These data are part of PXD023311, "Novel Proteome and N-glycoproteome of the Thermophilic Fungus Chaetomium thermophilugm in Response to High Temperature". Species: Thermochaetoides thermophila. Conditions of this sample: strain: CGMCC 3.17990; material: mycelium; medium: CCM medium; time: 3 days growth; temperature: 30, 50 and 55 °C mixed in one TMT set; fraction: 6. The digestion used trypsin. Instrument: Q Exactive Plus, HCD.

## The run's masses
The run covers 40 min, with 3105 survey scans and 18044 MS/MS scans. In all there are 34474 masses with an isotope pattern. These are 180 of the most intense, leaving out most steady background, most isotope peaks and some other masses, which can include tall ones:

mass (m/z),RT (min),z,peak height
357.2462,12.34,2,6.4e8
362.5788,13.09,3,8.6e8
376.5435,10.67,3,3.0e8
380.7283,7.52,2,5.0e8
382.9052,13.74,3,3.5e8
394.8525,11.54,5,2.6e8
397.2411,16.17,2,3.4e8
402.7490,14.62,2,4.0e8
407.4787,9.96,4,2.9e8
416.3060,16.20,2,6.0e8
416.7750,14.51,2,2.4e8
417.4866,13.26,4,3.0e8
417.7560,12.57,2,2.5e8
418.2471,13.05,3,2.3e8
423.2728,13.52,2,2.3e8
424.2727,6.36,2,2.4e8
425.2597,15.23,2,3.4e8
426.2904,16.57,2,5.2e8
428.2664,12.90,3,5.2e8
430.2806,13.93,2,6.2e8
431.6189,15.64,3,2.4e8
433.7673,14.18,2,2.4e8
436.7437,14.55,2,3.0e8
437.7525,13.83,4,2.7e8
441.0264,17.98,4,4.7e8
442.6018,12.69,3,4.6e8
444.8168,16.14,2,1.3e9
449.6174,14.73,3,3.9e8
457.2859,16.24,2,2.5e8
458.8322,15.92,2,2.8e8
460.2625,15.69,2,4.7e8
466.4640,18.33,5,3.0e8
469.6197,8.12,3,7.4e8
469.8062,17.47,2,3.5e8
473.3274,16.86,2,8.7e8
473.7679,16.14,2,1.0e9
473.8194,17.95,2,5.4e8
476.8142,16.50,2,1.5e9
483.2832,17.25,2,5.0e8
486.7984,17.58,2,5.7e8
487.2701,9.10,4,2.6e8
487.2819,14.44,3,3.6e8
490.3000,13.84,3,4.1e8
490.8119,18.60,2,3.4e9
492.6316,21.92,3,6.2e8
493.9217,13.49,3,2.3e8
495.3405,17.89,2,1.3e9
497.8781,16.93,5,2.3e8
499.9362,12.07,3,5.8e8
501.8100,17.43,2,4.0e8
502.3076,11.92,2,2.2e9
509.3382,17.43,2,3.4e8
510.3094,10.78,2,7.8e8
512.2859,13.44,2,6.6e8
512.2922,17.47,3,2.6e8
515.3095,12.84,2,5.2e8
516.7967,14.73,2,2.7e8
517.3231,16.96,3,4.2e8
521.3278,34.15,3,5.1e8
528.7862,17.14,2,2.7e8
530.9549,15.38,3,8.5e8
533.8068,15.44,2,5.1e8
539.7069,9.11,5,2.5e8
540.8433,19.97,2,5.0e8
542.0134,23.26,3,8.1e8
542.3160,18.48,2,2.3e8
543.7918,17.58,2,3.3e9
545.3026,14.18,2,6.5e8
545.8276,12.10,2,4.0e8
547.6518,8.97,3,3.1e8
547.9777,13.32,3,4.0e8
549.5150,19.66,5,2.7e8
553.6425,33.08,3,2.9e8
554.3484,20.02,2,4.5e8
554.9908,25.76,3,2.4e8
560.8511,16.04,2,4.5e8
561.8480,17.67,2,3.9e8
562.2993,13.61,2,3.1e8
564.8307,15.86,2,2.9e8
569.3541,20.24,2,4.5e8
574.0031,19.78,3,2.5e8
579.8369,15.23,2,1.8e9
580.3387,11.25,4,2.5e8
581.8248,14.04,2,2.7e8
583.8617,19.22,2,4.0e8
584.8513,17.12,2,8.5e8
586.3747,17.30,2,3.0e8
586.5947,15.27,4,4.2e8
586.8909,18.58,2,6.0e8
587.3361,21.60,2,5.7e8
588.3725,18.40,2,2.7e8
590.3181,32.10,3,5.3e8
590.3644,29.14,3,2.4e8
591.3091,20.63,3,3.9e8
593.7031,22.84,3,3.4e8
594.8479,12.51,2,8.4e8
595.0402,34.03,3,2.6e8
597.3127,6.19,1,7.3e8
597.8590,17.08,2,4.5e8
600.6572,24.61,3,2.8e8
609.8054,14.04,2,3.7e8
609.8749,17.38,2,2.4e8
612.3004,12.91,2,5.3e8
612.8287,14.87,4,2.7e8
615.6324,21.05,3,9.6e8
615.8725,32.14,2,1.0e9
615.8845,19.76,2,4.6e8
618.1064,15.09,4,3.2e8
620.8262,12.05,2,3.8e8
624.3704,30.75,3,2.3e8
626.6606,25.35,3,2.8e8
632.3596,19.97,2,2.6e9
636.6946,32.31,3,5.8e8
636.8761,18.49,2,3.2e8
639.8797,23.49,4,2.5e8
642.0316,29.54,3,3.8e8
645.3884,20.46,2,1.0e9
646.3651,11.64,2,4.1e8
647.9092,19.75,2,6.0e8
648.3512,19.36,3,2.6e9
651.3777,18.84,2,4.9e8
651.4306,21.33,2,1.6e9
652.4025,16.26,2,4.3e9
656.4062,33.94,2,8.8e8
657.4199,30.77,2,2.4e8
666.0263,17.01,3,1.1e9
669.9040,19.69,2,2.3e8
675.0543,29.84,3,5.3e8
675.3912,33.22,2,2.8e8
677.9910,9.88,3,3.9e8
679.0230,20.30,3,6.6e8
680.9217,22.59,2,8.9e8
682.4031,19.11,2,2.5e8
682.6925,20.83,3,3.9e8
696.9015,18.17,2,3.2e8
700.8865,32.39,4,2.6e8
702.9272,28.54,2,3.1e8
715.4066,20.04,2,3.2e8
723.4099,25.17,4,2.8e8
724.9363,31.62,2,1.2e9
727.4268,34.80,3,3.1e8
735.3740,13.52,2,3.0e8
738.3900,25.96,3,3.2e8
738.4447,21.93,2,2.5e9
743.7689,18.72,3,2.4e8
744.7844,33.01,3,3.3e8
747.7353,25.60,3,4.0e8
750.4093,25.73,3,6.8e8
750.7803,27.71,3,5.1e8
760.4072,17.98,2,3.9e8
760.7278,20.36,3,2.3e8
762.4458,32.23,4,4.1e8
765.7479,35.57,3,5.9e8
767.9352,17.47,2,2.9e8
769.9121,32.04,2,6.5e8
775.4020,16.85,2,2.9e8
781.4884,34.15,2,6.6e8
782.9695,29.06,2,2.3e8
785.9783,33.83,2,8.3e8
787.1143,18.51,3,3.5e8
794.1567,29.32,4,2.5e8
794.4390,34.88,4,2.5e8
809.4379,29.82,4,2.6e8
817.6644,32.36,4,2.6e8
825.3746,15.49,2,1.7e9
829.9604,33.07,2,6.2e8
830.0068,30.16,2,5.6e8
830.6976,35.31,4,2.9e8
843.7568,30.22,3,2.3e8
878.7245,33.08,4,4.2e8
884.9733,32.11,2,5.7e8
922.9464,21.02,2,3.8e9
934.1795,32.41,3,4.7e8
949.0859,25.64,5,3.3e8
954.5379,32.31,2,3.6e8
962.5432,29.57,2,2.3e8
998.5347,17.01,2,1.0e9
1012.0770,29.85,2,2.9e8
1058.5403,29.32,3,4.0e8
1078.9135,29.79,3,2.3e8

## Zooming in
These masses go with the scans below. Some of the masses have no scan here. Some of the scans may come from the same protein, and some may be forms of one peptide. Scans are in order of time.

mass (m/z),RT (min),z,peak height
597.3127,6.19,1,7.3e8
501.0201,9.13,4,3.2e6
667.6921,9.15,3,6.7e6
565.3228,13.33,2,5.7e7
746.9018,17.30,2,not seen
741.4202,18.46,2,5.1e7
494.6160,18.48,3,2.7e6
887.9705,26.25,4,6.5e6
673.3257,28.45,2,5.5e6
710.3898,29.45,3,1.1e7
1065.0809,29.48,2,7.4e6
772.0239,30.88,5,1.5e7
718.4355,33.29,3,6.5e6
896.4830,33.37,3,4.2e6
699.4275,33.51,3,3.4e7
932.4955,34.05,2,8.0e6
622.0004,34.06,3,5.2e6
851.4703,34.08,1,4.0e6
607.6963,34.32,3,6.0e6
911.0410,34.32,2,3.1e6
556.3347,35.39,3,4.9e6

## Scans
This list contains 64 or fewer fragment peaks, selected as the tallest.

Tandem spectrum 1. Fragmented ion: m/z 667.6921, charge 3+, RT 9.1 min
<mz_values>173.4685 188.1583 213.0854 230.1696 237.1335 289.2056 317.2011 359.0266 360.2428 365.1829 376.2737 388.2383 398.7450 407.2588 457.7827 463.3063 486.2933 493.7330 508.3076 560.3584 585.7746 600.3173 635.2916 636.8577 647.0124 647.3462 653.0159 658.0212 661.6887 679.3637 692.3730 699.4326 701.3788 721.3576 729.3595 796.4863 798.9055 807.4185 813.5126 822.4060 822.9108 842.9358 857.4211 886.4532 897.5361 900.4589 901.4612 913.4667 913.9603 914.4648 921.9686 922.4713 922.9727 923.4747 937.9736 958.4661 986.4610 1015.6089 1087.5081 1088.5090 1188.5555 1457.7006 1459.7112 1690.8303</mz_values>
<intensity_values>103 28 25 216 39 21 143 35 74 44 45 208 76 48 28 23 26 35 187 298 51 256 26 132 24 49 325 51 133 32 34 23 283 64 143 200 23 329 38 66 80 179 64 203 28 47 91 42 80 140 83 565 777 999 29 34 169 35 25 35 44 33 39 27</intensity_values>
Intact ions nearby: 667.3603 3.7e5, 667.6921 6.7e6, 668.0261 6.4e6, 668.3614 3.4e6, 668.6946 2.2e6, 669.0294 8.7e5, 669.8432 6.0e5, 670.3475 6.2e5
Proposed peptides:
* (+229.16)-SAPDEQETTPRPSK(+229.16) 99%
Protein: Mitochondrial import receptor subunit-like protein (CTHT_0062880, G0SE88, Chaetomium thermophilum)
Fragment ions: 807.4185 = y12++; 560.3584 = y3+; 701.3788 = y10++; 600.3173 = b4+; 230.1696 = tag ion; 388.2383 = b2+; 796.4863 = y5-NH3+; 508.3076 = y7++; 842.9358 = y13++; 986.4610 = b7+; 729.3595 = b5+; 317.2011 = b1+; 661.6887 = precursor-H2O+++; 636.8577 = y9++; 398.7450 = y5-NH3++; 360.2428 = a2+; 857.4211 = b6+; 721.3576 = b11++; 407.2588 = y5++; 376.2737 = y1+; 1188.5555 = b9+; 813.5126 = y5+; 1015.6089 = y7+; 692.3730 = y10-H2O++; 958.4661 = a7+; 457.7827 = y6++; 897.5361 = y6-NH3+; 1087.5081 = b8+; 213.0854 = int. PD; 798.9055 = y12-NH3++; 699.4326 = y4-NH3+; 463.3063 = y2+; 289.2056 = a1+

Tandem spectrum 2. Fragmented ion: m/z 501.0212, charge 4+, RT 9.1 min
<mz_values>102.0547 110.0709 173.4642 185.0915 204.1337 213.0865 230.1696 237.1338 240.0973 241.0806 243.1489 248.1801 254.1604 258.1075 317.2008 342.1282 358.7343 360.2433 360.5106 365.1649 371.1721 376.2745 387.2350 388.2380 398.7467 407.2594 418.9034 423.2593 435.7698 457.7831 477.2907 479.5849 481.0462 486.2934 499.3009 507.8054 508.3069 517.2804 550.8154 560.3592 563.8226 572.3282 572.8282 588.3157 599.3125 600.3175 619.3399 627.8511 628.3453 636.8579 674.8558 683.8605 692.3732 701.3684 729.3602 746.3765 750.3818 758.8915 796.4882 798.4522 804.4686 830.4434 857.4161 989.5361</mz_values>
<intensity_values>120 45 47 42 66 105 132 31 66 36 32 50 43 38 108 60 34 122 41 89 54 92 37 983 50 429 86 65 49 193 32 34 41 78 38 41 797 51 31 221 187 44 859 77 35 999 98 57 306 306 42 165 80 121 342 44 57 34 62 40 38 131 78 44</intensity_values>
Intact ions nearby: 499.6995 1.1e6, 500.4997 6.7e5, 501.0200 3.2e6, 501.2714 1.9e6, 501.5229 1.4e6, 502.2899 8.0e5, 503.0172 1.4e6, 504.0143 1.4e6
The same neutral mass as scan 1, in a different charge state and at about the same time. Shared peaks include that scan's b5+, b6+, y1+, y3+, y5++, y6++, y7++ and y9++.
Proposed peptides:
* (+229.16)-SAPDEQETTPRPSK(+229.16) 99%
Protein: Mitochondrial import receptor subunit-like protein (CTHT_0062880, G0SE88, Chaetomium thermophilum)
Fragment ions: 600.3175 = b4+; 388.2380 = b2+; 572.8282 = y8++; 508.3069 = y7++; 407.2594 = y5++; 729.3602 = b5+; 628.3453 = y9-NH3++; 636.8579 = y9++; 560.3592 = y3+; 457.7831 = y6++; 563.8226 = y8-H2O++; 230.1696 = tag ion; 360.2433 = a2+; 701.3684 = a5+; 102.0547 = E immonium; 317.2008 = b1+; 213.0865 = int. PD; 376.2745 = y1+; 692.3732 = y10-H2O++; 857.4161 = b6+; 240.0973 = int. EQ-H2O; 796.4882 = y5-NH3+; 342.1282 = int. PDE; 750.3818 = y11-NH3++; 627.8511 = y9-H2O++; 398.7467 = y5-NH3++; 254.1604 = int. PR; 185.0915 = int. PS; 499.3009 = y7-H2O++; 258.1075 = int. EQ; 758.8915 = y11++; 358.7343 = y4++

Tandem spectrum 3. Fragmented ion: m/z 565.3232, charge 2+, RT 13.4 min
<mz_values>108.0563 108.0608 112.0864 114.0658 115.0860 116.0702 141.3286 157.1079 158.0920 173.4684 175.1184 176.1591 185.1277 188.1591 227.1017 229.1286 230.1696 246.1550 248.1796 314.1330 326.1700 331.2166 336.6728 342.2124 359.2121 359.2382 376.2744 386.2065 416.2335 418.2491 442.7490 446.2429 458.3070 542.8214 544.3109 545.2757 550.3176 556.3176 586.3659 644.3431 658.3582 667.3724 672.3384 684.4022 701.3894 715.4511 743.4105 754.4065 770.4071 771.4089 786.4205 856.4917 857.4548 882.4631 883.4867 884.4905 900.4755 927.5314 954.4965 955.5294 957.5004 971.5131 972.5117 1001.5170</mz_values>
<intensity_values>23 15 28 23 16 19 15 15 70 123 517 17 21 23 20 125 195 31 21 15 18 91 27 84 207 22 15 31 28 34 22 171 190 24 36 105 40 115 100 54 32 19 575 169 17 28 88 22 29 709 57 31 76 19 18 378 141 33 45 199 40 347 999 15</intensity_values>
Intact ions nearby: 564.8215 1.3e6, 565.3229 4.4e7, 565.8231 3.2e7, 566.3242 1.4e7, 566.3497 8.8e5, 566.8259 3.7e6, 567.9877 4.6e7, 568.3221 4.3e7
Proposed peptides:
* (+229.16)-ESPEVLAR 99%
Protein: Uncharacterized protein (CTHT_0028730, G0S7T3, Chaetomium thermophilum)
Fragment ions: 771.4089 = b5+; 672.3384 = b4+; 175.1184 = y1+; 884.4905 = b6+; 359.2121 = b1+; 955.5294 = b7+; 230.1696 = tag ion; 458.3070 = y4+; 446.2429 = b2+; 684.4022 = y6+; 229.1286 = y2-NH3+; 556.3176 = precursor-H2O++; 331.2166 = a1+; 743.4105 = a5+; 342.2124 = y3-NH3+; 158.0920 = y1-NH3+; 644.3431 = a4+; 418.2491 = a2+; 927.5314 = a7+; 246.1550 = y2+; 856.4917 = a6+; 112.0864 = R-NH3 immonium; 359.2382 = y3+; 754.4065 = y7-NH3+; 185.1277 = int. LA; 227.1017 = int. PE; 667.3724 = y6-NH3+; 326.1700 = int. PEV; 314.1330 = int. SPE; 157.1079 = y1-H2O+
Likely interfering peptide: (+229.16)-AEDLQAVR (2+, m/z 565.82): 545.2757 = b3+; 586.3659 = y5+; 658.3582 = b4+; 701.3894 = y6+; 786.4205 = b5+; 857.4548 = b6+

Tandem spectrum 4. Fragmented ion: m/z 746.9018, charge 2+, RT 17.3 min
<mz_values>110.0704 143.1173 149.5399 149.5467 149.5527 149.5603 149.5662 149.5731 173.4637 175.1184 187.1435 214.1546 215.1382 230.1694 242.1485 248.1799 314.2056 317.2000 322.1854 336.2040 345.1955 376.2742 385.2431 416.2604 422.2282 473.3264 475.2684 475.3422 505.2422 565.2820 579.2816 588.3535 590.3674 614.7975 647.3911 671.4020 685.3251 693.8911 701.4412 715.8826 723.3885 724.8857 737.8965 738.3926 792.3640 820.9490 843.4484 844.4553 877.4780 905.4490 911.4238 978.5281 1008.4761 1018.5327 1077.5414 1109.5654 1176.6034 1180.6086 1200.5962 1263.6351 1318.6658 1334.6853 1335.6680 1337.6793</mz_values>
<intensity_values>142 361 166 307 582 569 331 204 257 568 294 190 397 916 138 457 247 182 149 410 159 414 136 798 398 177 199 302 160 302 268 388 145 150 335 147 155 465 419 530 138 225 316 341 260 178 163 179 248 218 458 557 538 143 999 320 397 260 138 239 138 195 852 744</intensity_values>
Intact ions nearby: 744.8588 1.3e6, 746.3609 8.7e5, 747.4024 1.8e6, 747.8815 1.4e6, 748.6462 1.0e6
Proposed peptides:
* (+229.16)-SGTLIC(+57.02)TDVAAR 99%
Protein: ATP-dependent RNA helicase (CTHT_0000650, G0RYU9, Chaetomium thermophilum)
Fragment ions: 1077.5414 = b8+; 230.1694 = tag ion; 416.2604 = y4+; 175.1184 = y1+; 701.4412 = b5+; 1176.6034 = b9+; 588.3535 = b4+; 738.3926 = precursor-NH3++; 737.8965 = precursor-H2O++; 792.3640 = y7+; 905.4490 = y8+; 475.2684 = b3+; 317.2000 = b1+; 1018.5327 = y9+; 242.1485 = int. VAA; 385.2431 = int. GTLI

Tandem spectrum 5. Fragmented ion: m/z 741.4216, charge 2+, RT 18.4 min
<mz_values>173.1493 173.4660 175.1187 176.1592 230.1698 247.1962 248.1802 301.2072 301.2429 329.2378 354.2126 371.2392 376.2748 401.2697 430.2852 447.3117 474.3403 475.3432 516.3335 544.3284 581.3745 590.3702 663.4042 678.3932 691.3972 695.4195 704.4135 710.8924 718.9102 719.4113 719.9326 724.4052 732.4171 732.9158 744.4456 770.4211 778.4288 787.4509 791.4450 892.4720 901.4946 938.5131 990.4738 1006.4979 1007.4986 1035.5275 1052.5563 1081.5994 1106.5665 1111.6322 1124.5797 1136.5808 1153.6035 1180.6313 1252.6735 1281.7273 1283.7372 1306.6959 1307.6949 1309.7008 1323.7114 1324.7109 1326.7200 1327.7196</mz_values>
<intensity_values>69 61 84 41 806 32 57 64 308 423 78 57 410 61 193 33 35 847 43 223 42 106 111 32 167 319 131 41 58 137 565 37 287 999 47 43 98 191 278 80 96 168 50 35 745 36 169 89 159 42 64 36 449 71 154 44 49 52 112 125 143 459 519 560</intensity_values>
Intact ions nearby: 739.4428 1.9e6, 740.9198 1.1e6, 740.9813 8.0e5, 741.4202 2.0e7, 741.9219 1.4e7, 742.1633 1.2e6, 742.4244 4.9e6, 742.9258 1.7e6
Proposed peptides:
* (+229.16)-VTNFSNDVK(+229.16) 99%
Protein: Fimbrin (CTHT_0045270, G0S9B9, Chaetomium thermophilum)
Fragment ions: 475.3432 = y2+; 230.1698 = tag ion; 1007.4986 = b7+; 1153.6035 = y8+; 329.2378 = b1+; 376.2748 = y1+; 301.2429 = a1+; 732.4171 = precursor-H2O++; 791.4450 = y5+; 544.3284 = b3+; 430.2852 = b2+; 1052.5563 = y7+; 938.5131 = y6+; 691.3972 = b4+; 1106.5665 = b8+; 704.4135 = y4+; 663.4042 = a4+; 590.3702 = y3+; 778.4288 = b5+; 892.4720 = b6+; 990.4738 = b7-NH3+; 516.3335 = a3+; 1035.5275 = y7-NH3+; 1136.5808 = y8-NH3+

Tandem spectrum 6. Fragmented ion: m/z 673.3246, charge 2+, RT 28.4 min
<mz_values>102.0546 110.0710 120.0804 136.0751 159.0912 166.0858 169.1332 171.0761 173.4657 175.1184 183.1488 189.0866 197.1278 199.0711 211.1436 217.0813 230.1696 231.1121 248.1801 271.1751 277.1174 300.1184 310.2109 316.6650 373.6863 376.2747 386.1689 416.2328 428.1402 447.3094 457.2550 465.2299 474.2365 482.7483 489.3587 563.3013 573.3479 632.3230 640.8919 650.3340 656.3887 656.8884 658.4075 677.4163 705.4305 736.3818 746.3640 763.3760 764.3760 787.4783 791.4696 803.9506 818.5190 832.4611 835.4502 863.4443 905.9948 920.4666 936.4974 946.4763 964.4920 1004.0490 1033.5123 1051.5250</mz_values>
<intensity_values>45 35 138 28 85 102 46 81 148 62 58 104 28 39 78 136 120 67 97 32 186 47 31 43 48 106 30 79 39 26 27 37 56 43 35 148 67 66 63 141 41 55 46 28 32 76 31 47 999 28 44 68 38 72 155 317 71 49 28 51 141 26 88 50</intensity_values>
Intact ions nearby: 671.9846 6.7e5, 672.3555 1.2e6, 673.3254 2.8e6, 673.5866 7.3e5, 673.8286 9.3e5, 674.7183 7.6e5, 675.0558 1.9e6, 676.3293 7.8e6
Proposed peptides:
* (+229.16)-GEFSNVTSEF 99%
Protein: Proteasome subunit beta (CTHT_0059780, G0SEU9, Chaetomium thermophilum)
Fragment ions: 764.3760 = b5+; 863.4443 = b6+; 277.1174 = y2-H2O+; 835.4502 = a6+; 563.3013 = b3+; 650.3340 = b4+; 964.4920 = b7+; 120.0804 = F immonium; 217.0813 = int. SE; 230.1696 = tag ion; 189.0866 = int. TS; 166.0858 = y1+; 1033.5123 = b8-H2O+; 171.0761 = int. TS-H2O; 416.2328 = b2+; 736.3818 = a5+; 632.3230 = b4-H2O+; 946.4763 = b7-H2O+; 1051.5250 = b8+; 102.0546 = E immonium; 199.0711 = int. SE-H2O; 746.3640 = b5-H2O+; 936.4974 = a7+

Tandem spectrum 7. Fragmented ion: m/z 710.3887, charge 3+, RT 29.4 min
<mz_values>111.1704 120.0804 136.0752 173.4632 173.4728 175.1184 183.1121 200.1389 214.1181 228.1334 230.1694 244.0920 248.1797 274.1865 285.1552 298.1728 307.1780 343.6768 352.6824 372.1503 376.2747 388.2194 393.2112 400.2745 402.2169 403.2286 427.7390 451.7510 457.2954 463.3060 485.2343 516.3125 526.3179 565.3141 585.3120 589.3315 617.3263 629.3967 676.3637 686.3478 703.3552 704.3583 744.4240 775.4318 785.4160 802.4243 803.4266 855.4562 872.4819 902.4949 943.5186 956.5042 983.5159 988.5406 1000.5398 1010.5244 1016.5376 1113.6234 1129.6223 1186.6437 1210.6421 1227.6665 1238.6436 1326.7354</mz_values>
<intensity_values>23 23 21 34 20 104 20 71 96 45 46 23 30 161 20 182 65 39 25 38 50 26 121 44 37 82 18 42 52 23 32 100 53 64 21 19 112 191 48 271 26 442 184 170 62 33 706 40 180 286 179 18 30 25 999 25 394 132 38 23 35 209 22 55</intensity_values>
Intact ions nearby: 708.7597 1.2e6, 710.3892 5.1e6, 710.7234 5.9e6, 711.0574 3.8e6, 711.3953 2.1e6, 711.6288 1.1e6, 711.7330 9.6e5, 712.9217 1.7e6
Proposed peptides:
* (+229.16)-GIGC(+57.02)SVVNIGAQDIIEVR 99%
Protein: Fimbrin (CTHT_0045270, G0S9B9, Chaetomium thermophilum)
Fragment ions: 1000.5398 = y9+; 803.4266 = b6+; 704.3583 = b5+; 1016.5376 = b8+; 902.4949 = b7+; 686.3478 = b5-H2O+; 1227.6665 = y11+; 629.3967 = y5+; 744.4240 = y6+; 872.4819 = y7+; 943.5186 = y8+; 775.4318 = a6+; 274.1865 = y2+; 1113.6234 = y10+; 617.3263 = b4+; 175.1184 = y1+; 516.3125 = y4+; 214.1181 = int. VN; 403.2286 = y3+; 200.1389 = int. NI-CO; 785.4160 = b6-H2O+; 1326.7354 = y12+; 457.2954 = b3+; 676.3637 = a5+; 230.1694 = tag ion; 228.1334 = int. NI; 400.2745 = b2+; 855.4562 = y7-NH3+; 372.1503 = int. GAQD; 1129.6223 = b9+; 1210.6421 = y11-NH3+; 983.5159 = y9-NH3+; 988.5406 = a8+; 1186.6437 = b10+; 244.0920 = int. QD; 285.1552 = int. NIG; 589.3315 = a4+; 427.7390 = y7-H2O++

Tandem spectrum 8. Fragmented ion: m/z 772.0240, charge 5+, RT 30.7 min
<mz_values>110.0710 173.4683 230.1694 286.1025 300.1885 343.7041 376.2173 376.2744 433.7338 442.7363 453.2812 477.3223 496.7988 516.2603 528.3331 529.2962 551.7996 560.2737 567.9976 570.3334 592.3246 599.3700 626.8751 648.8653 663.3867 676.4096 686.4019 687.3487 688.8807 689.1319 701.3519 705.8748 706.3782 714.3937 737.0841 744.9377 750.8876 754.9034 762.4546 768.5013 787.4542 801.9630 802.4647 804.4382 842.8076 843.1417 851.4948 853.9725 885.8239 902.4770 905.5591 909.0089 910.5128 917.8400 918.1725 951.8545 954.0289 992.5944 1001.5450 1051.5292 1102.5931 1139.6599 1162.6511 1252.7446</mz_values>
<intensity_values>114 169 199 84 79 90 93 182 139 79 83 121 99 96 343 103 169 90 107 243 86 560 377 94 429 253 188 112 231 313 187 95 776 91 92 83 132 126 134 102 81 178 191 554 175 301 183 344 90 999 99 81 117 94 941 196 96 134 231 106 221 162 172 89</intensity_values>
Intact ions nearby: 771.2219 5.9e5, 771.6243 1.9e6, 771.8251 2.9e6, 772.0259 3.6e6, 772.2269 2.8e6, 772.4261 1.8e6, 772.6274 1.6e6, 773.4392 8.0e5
Proposed peptides: unidentified

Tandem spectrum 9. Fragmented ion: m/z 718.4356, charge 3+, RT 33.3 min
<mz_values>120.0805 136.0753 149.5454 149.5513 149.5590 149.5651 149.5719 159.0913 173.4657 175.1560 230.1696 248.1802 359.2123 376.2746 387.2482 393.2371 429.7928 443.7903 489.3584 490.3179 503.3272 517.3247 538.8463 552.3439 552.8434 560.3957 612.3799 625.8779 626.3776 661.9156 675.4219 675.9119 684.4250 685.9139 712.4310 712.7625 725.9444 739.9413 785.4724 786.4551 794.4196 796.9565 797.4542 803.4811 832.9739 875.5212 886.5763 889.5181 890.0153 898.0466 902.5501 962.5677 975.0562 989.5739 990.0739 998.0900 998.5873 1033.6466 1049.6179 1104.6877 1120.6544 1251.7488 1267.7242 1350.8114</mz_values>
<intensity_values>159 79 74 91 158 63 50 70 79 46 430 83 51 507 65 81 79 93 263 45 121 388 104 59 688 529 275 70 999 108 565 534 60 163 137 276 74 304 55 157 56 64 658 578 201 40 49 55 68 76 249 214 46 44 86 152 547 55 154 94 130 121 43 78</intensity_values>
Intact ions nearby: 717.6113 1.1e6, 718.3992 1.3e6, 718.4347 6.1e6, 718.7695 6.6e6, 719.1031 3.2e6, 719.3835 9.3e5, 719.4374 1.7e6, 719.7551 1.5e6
Proposed peptides:
* (+229.16)-E(+57.02)K(+229.16)LFAFVQDALK(+229.16) 65%
Protein: coproporphyrinogen oxidase (CTHT_0005000, G0RY10, Chaetomium thermophilum), if the peptide is right
Fragment ions: 626.3776 = b6++; 552.8434 = b5++; 797.4542 = b9++; 803.4811 = y5+; 675.4219 = y4+; 675.9119 = b7++; 560.3957 = y3+; 376.2746 = y1+; 230.1696 = tag ion; 517.3247 = b4++; 739.9413 = b8++; 712.7625 = precursor-NH3+++; 489.3584 = y2+; 902.5501 = y6+; 832.9739 = b10++; 120.0805 = F immonium; 786.4551 = y5-NH3+; 1049.6179 = y7+; 712.4310 = precursor-H2O+++; 1120.6544 = y8+; 1251.7488 = b6+; 1104.6877 = b5+; 443.7903 = b3++; 393.2371 = y5-H2O++; 1350.8114 = b7+; 890.0153 = b11++ isotope; 387.2482 = b2++; 1033.6466 = b4+; 785.4724 = y5-H2O+; 889.5181 = b11++; 886.5763 = b3+; 1267.7242 = y9+

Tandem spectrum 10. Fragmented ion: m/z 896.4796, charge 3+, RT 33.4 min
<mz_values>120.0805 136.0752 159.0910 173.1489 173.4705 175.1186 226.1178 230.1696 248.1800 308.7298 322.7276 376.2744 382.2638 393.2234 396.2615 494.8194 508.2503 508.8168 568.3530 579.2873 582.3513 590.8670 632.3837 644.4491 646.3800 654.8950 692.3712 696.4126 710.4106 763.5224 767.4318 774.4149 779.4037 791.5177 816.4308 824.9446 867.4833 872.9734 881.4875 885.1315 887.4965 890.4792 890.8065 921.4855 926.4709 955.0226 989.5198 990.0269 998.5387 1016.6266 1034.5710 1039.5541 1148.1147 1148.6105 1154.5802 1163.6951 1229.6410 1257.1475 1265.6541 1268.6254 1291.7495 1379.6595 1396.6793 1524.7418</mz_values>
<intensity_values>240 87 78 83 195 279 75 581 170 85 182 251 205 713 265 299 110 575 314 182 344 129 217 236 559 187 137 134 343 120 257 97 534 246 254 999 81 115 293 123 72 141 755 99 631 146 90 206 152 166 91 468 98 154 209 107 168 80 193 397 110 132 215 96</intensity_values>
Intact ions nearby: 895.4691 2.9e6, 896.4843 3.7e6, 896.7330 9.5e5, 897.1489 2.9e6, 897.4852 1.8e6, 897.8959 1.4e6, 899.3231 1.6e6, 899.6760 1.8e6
Proposed peptides: none found

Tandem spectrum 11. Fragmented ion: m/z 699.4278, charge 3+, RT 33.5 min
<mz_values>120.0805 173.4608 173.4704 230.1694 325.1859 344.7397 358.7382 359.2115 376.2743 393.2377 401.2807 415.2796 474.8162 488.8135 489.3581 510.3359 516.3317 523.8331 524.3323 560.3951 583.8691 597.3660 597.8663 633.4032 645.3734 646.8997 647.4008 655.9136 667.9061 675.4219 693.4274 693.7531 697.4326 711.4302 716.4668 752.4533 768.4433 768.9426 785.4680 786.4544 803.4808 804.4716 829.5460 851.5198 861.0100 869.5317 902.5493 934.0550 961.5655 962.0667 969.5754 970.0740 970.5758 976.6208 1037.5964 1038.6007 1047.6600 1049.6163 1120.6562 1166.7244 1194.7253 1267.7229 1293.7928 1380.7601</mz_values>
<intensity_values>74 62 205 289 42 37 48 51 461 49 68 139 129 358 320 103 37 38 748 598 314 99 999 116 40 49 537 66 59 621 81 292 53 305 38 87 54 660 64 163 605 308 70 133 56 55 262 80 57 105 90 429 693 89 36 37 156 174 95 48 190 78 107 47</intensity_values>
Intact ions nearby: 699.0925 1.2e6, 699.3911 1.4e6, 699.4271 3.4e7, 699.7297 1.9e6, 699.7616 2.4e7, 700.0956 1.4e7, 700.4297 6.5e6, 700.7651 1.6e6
Proposed peptides:
* (+229.16)-EK(+229.16)LFAFVQDALK(+229.16) 99%
Protein: coproporphyrinogen oxidase (CTHT_0005000, G0RY10, Chaetomium thermophilum)
Fragment ions: 597.8663 = b6++; 524.3323 = b5++; 768.9426 = b9++; 675.4219 = y4+; 803.4808 = y5+; 560.3951 = y3+; 647.4008 = b7++; 376.2743 = y1+; 488.8135 = b4++; 489.3581 = y2+; 711.4302 = b8++; 693.7531 = precursor-NH3+++; 230.1694 = tag ion; 902.5493 = y6+; 1194.7253 = b6+; 1049.6163 = y7+; 786.4544 = y5-NH3+; 1047.6600 = b5+; 415.2796 = b3++; 1293.7928 = b7+; 1120.6562 = y8+; 976.6208 = b4+; 693.4274 = precursor-H2O+++; 1267.7229 = y9+; 120.0805 = F immonium; 829.5460 = b3+; 785.4680 = y5-H2O+; 861.0100 = b11++; 869.5317 = y11++; 359.2115 = b1+; 393.2377 = y5-H2O++; 358.7382 = b2++; 1166.7244 = a6+; 716.4668 = b2+

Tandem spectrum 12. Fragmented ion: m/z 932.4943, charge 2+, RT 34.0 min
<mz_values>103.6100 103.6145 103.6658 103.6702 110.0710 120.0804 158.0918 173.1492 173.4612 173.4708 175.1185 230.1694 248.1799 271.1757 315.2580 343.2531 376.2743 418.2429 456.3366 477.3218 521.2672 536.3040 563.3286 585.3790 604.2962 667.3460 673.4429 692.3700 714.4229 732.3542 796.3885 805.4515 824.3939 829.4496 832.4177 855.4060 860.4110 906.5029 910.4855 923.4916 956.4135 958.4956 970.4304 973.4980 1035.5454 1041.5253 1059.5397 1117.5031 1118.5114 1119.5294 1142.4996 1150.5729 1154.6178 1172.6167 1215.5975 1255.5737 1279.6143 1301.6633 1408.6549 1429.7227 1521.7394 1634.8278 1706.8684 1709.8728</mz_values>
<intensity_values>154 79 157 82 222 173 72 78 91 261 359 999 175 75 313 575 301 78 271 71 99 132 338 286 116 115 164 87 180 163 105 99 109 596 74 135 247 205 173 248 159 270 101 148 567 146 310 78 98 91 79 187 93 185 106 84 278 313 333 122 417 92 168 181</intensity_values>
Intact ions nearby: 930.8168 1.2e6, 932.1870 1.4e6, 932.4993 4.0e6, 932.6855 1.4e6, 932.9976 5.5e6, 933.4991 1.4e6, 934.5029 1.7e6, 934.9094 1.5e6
Proposed peptides:
* (+229.16)-LLEEDETLEQFLR 99%
Protein: Fimbrin (CTHT_0045270, G0S9B9, Chaetomium thermophilum)
Fragment ions: 230.1694 = tag ion; 829.4496 = b5+; 343.2531 = b1+; 1035.5454 = y8+; 1521.7394 = y12+; 175.1185 = y1+; 563.3286 = y4+; 1408.6549 = y11+; 1301.6633 = b9+; 315.2580 = a1+; 1059.5397 = b7+; 585.3790 = b3+; 1279.6143 = y10+; 456.3366 = b2+; 958.4956 = b6+; 923.4916 = precursor-H2O++; 906.5029 = y7+; 1150.5729 = y9+; 1172.6167 = b8+; 714.4229 = b4+; 120.0804 = F immonium; 1041.5253 = b7-H2O+; 1429.7227 = b10+; 805.4515 = y6+; 1154.6178 = b8-H2O+; 692.3700 = y5+; 418.2429 = y3-NH3+; 271.1757 = y2-NH3+; 158.0918 = y1-NH3+

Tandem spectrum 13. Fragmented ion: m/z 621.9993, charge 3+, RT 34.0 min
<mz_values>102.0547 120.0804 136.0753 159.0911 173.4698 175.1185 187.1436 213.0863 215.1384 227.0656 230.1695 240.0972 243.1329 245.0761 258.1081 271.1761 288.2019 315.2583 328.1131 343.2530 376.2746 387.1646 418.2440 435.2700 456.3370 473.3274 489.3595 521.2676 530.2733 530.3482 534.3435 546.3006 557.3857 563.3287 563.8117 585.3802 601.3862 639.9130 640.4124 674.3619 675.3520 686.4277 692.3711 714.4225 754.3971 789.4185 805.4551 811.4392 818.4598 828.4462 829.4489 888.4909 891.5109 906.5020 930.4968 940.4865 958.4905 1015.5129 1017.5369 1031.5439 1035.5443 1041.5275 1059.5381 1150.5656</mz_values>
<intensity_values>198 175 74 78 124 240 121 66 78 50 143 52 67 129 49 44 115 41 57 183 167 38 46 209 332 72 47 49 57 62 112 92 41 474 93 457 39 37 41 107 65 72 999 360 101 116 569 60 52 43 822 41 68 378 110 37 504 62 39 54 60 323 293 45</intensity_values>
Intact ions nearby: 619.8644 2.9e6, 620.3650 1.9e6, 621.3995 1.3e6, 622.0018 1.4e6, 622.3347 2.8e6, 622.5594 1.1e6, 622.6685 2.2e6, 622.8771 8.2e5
Same neutral mass as scan 12, in a different charge state and at about the same time. The peaks in common include that scan's b7+, y1+, y4+, y5+, y6+, y7+, y8+ and y9+.
Proposed peptides:
* (+229.16)-LLEEDETLEQFLR 99%
Protein: Fimbrin (CTHT_0045270, G0S9B9, Chaetomium thermophilum)
Fragment ions: 692.3711 = y5+; 829.4489 = b5+; 805.4551 = y6+; 958.4905 = b6+; 563.3287 = y4+; 585.3802 = b3+; 906.5020 = y7+; 714.4225 = b4+; 456.3370 = b2+; 1041.5275 = b7-H2O+; 1059.5381 = b7+; 175.1185 = y1+; 435.2700 = y3+; 102.0547 = E immonium; 343.2530 = b1+; 120.0804 = F immonium; 230.1695 = tag ion; 245.0761 = int. ED; 187.1436 = int. TL-CO; 288.2019 = y2+; 930.4968 = a6+; 674.3619 = y5-H2O+; 546.3006 = y4-NH3+; 215.1384 = int. TL; 686.4277 = a4+; 243.1329 = int. LE; 811.4392 = b5-H2O+; 1035.5443 = y8+; 1031.5439 = a7+; 240.0972 = int. EQ-H2O; 227.0656 = int. ED-H2O; 258.1081 = int. EQ; 418.2440 = y3-NH3+; 1150.5656 = y9+; 271.1761 = y2-NH3+; 315.2583 = a1+; 557.3857 = a3+; 888.4909 = y7-H2O+; 1017.5369 = y8-H2O+; 940.4865 = b6-H2O+

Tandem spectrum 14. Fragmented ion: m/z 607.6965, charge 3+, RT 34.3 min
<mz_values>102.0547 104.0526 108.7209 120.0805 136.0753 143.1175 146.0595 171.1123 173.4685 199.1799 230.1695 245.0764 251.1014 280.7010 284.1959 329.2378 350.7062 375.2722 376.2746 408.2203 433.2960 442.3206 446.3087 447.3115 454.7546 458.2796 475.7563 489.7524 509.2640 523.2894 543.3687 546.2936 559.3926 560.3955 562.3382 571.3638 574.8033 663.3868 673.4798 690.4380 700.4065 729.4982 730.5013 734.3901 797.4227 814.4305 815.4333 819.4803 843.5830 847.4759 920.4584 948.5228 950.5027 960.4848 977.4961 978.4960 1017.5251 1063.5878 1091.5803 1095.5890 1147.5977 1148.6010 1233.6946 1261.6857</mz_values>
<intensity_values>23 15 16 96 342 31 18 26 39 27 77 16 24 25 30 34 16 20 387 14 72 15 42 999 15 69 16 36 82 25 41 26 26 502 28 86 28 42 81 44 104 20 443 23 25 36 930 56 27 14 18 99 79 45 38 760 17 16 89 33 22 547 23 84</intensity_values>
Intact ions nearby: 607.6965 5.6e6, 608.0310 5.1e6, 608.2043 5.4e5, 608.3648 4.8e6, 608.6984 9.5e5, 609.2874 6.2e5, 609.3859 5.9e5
Proposed peptides:
* (+229.16)-VELEDYIGLIAK(+229.16) 99%
Protein: Fimbrin (CTHT_0045270, G0S9B9, Chaetomium thermophilum)
Fragment ions: 447.3115 = y2+; 815.4333 = b5+; 978.4960 = b6+; 1148.6010 = b8+; 560.3955 = y3+; 730.5013 = y5+; 376.2746 = y1+; 136.0753 = Y immonium; 700.4065 = b4+; 1091.5803 = b7+; 571.3638 = b3+; 1261.6857 = b9+; 673.4798 = y4+; 950.5027 = a6+; 230.1695 = tag ion; 458.2796 = b2+; 960.4848 = b6-H2O+; 543.3687 = a3+; 329.2378 = b1+; 143.1175 = int. IG-CO; 284.1959 = int. IGL; 843.5830 = y6+; 171.1123 = int. IG; 797.4227 = b5-H2O+; 280.7010 = y3++; 102.0547 = E immonium; 1233.6946 = y9-NH3+; 1063.5878 = a7+; 245.0764 = int. ED

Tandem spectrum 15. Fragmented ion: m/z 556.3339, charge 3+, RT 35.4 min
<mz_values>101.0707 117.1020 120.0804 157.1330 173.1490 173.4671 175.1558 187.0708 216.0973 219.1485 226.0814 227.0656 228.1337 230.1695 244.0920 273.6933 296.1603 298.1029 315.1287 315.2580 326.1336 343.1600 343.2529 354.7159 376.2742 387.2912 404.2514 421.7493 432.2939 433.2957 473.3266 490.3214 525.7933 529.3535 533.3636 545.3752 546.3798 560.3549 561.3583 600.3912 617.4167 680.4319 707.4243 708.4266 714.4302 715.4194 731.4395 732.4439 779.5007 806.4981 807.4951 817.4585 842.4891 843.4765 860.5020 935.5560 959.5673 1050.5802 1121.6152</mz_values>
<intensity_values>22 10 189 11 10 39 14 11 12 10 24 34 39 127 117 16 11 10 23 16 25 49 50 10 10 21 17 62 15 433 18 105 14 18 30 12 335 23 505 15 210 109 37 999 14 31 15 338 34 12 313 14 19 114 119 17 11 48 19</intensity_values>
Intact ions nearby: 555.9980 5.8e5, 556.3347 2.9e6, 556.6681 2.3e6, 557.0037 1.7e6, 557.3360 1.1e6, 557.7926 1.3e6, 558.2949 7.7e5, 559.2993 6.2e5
Proposed peptides: no reliable match

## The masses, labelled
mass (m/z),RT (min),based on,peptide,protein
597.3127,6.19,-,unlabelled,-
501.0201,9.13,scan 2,(+229.16)-SAPDEQETTPRPSK(+229.16),Mitochondrial import receptor subunit-like protein (G0SE88)
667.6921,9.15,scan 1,(+229.16)-SAPDEQETTPRPSK(+229.16),Mitochondrial import receptor subunit-like protein (G0SE88)
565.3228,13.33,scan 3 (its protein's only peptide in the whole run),(+229.16)-ESPEVLAR,Uncharacterized protein (G0S7T3) (rests on one peptide)
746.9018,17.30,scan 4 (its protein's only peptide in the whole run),(+229.16)-SGTLIC(+57.02)TDVAAR,ATP-dependent RNA helicase (G0RYU9) (rests on one peptide)
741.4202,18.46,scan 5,(+229.16)-VTNFSNDVK(+229.16),Fimbrin (G0S9B9)
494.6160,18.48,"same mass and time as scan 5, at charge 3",(+229.16)-VTNFSNDVK(+229.16),Fimbrin (G0S9B9)
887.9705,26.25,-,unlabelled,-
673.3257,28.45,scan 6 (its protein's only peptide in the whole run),(+229.16)-GEFSNVTSEF,Proteasome subunit beta (G0SEU9) (rests on one peptide)
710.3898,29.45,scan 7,(+229.16)-GIGC(+57.02)SVVNIGAQDIIEVR,Fimbrin (G0S9B9)
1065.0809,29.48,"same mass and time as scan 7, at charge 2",(+229.16)-GIGC(+57.02)SVVNIGAQDIIEVR,Fimbrin (G0S9B9)
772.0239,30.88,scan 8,unlabelled,-
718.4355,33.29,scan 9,(+229.16)-E(+57.02)K(+229.16)LFAFVQDALK(+229.16) (uncertain),"coproporphyrinogen oxidase (G0RY10), if the peptide is right"
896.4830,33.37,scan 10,unlabelled,-
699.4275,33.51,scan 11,(+229.16)-EK(+229.16)LFAFVQDALK(+229.16),coproporphyrinogen oxidase (G0RY10)
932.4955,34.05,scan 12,(+229.16)-LLEEDETLEQFLR,Fimbrin (G0S9B9)
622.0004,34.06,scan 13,(+229.16)-LLEEDETLEQFLR,Fimbrin (G0S9B9)
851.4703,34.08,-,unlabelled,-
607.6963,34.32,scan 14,(+229.16)-VELEDYIGLIAK(+229.16),Fimbrin (G0S9B9)
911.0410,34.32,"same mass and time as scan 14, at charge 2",(+229.16)-VELEDYIGLIAK(+229.16),Fimbrin (G0S9B9)
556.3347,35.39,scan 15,unlabelled,-

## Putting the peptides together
- Scans 5, 7, 12, 13 and 14: 4 peptides of Fimbrin (CTHT_0045270, G0S9B9, Chaetomium thermophilum). These scans cover residues 73-84, 227-244, 275-287 and 311-319 of its 651 residues.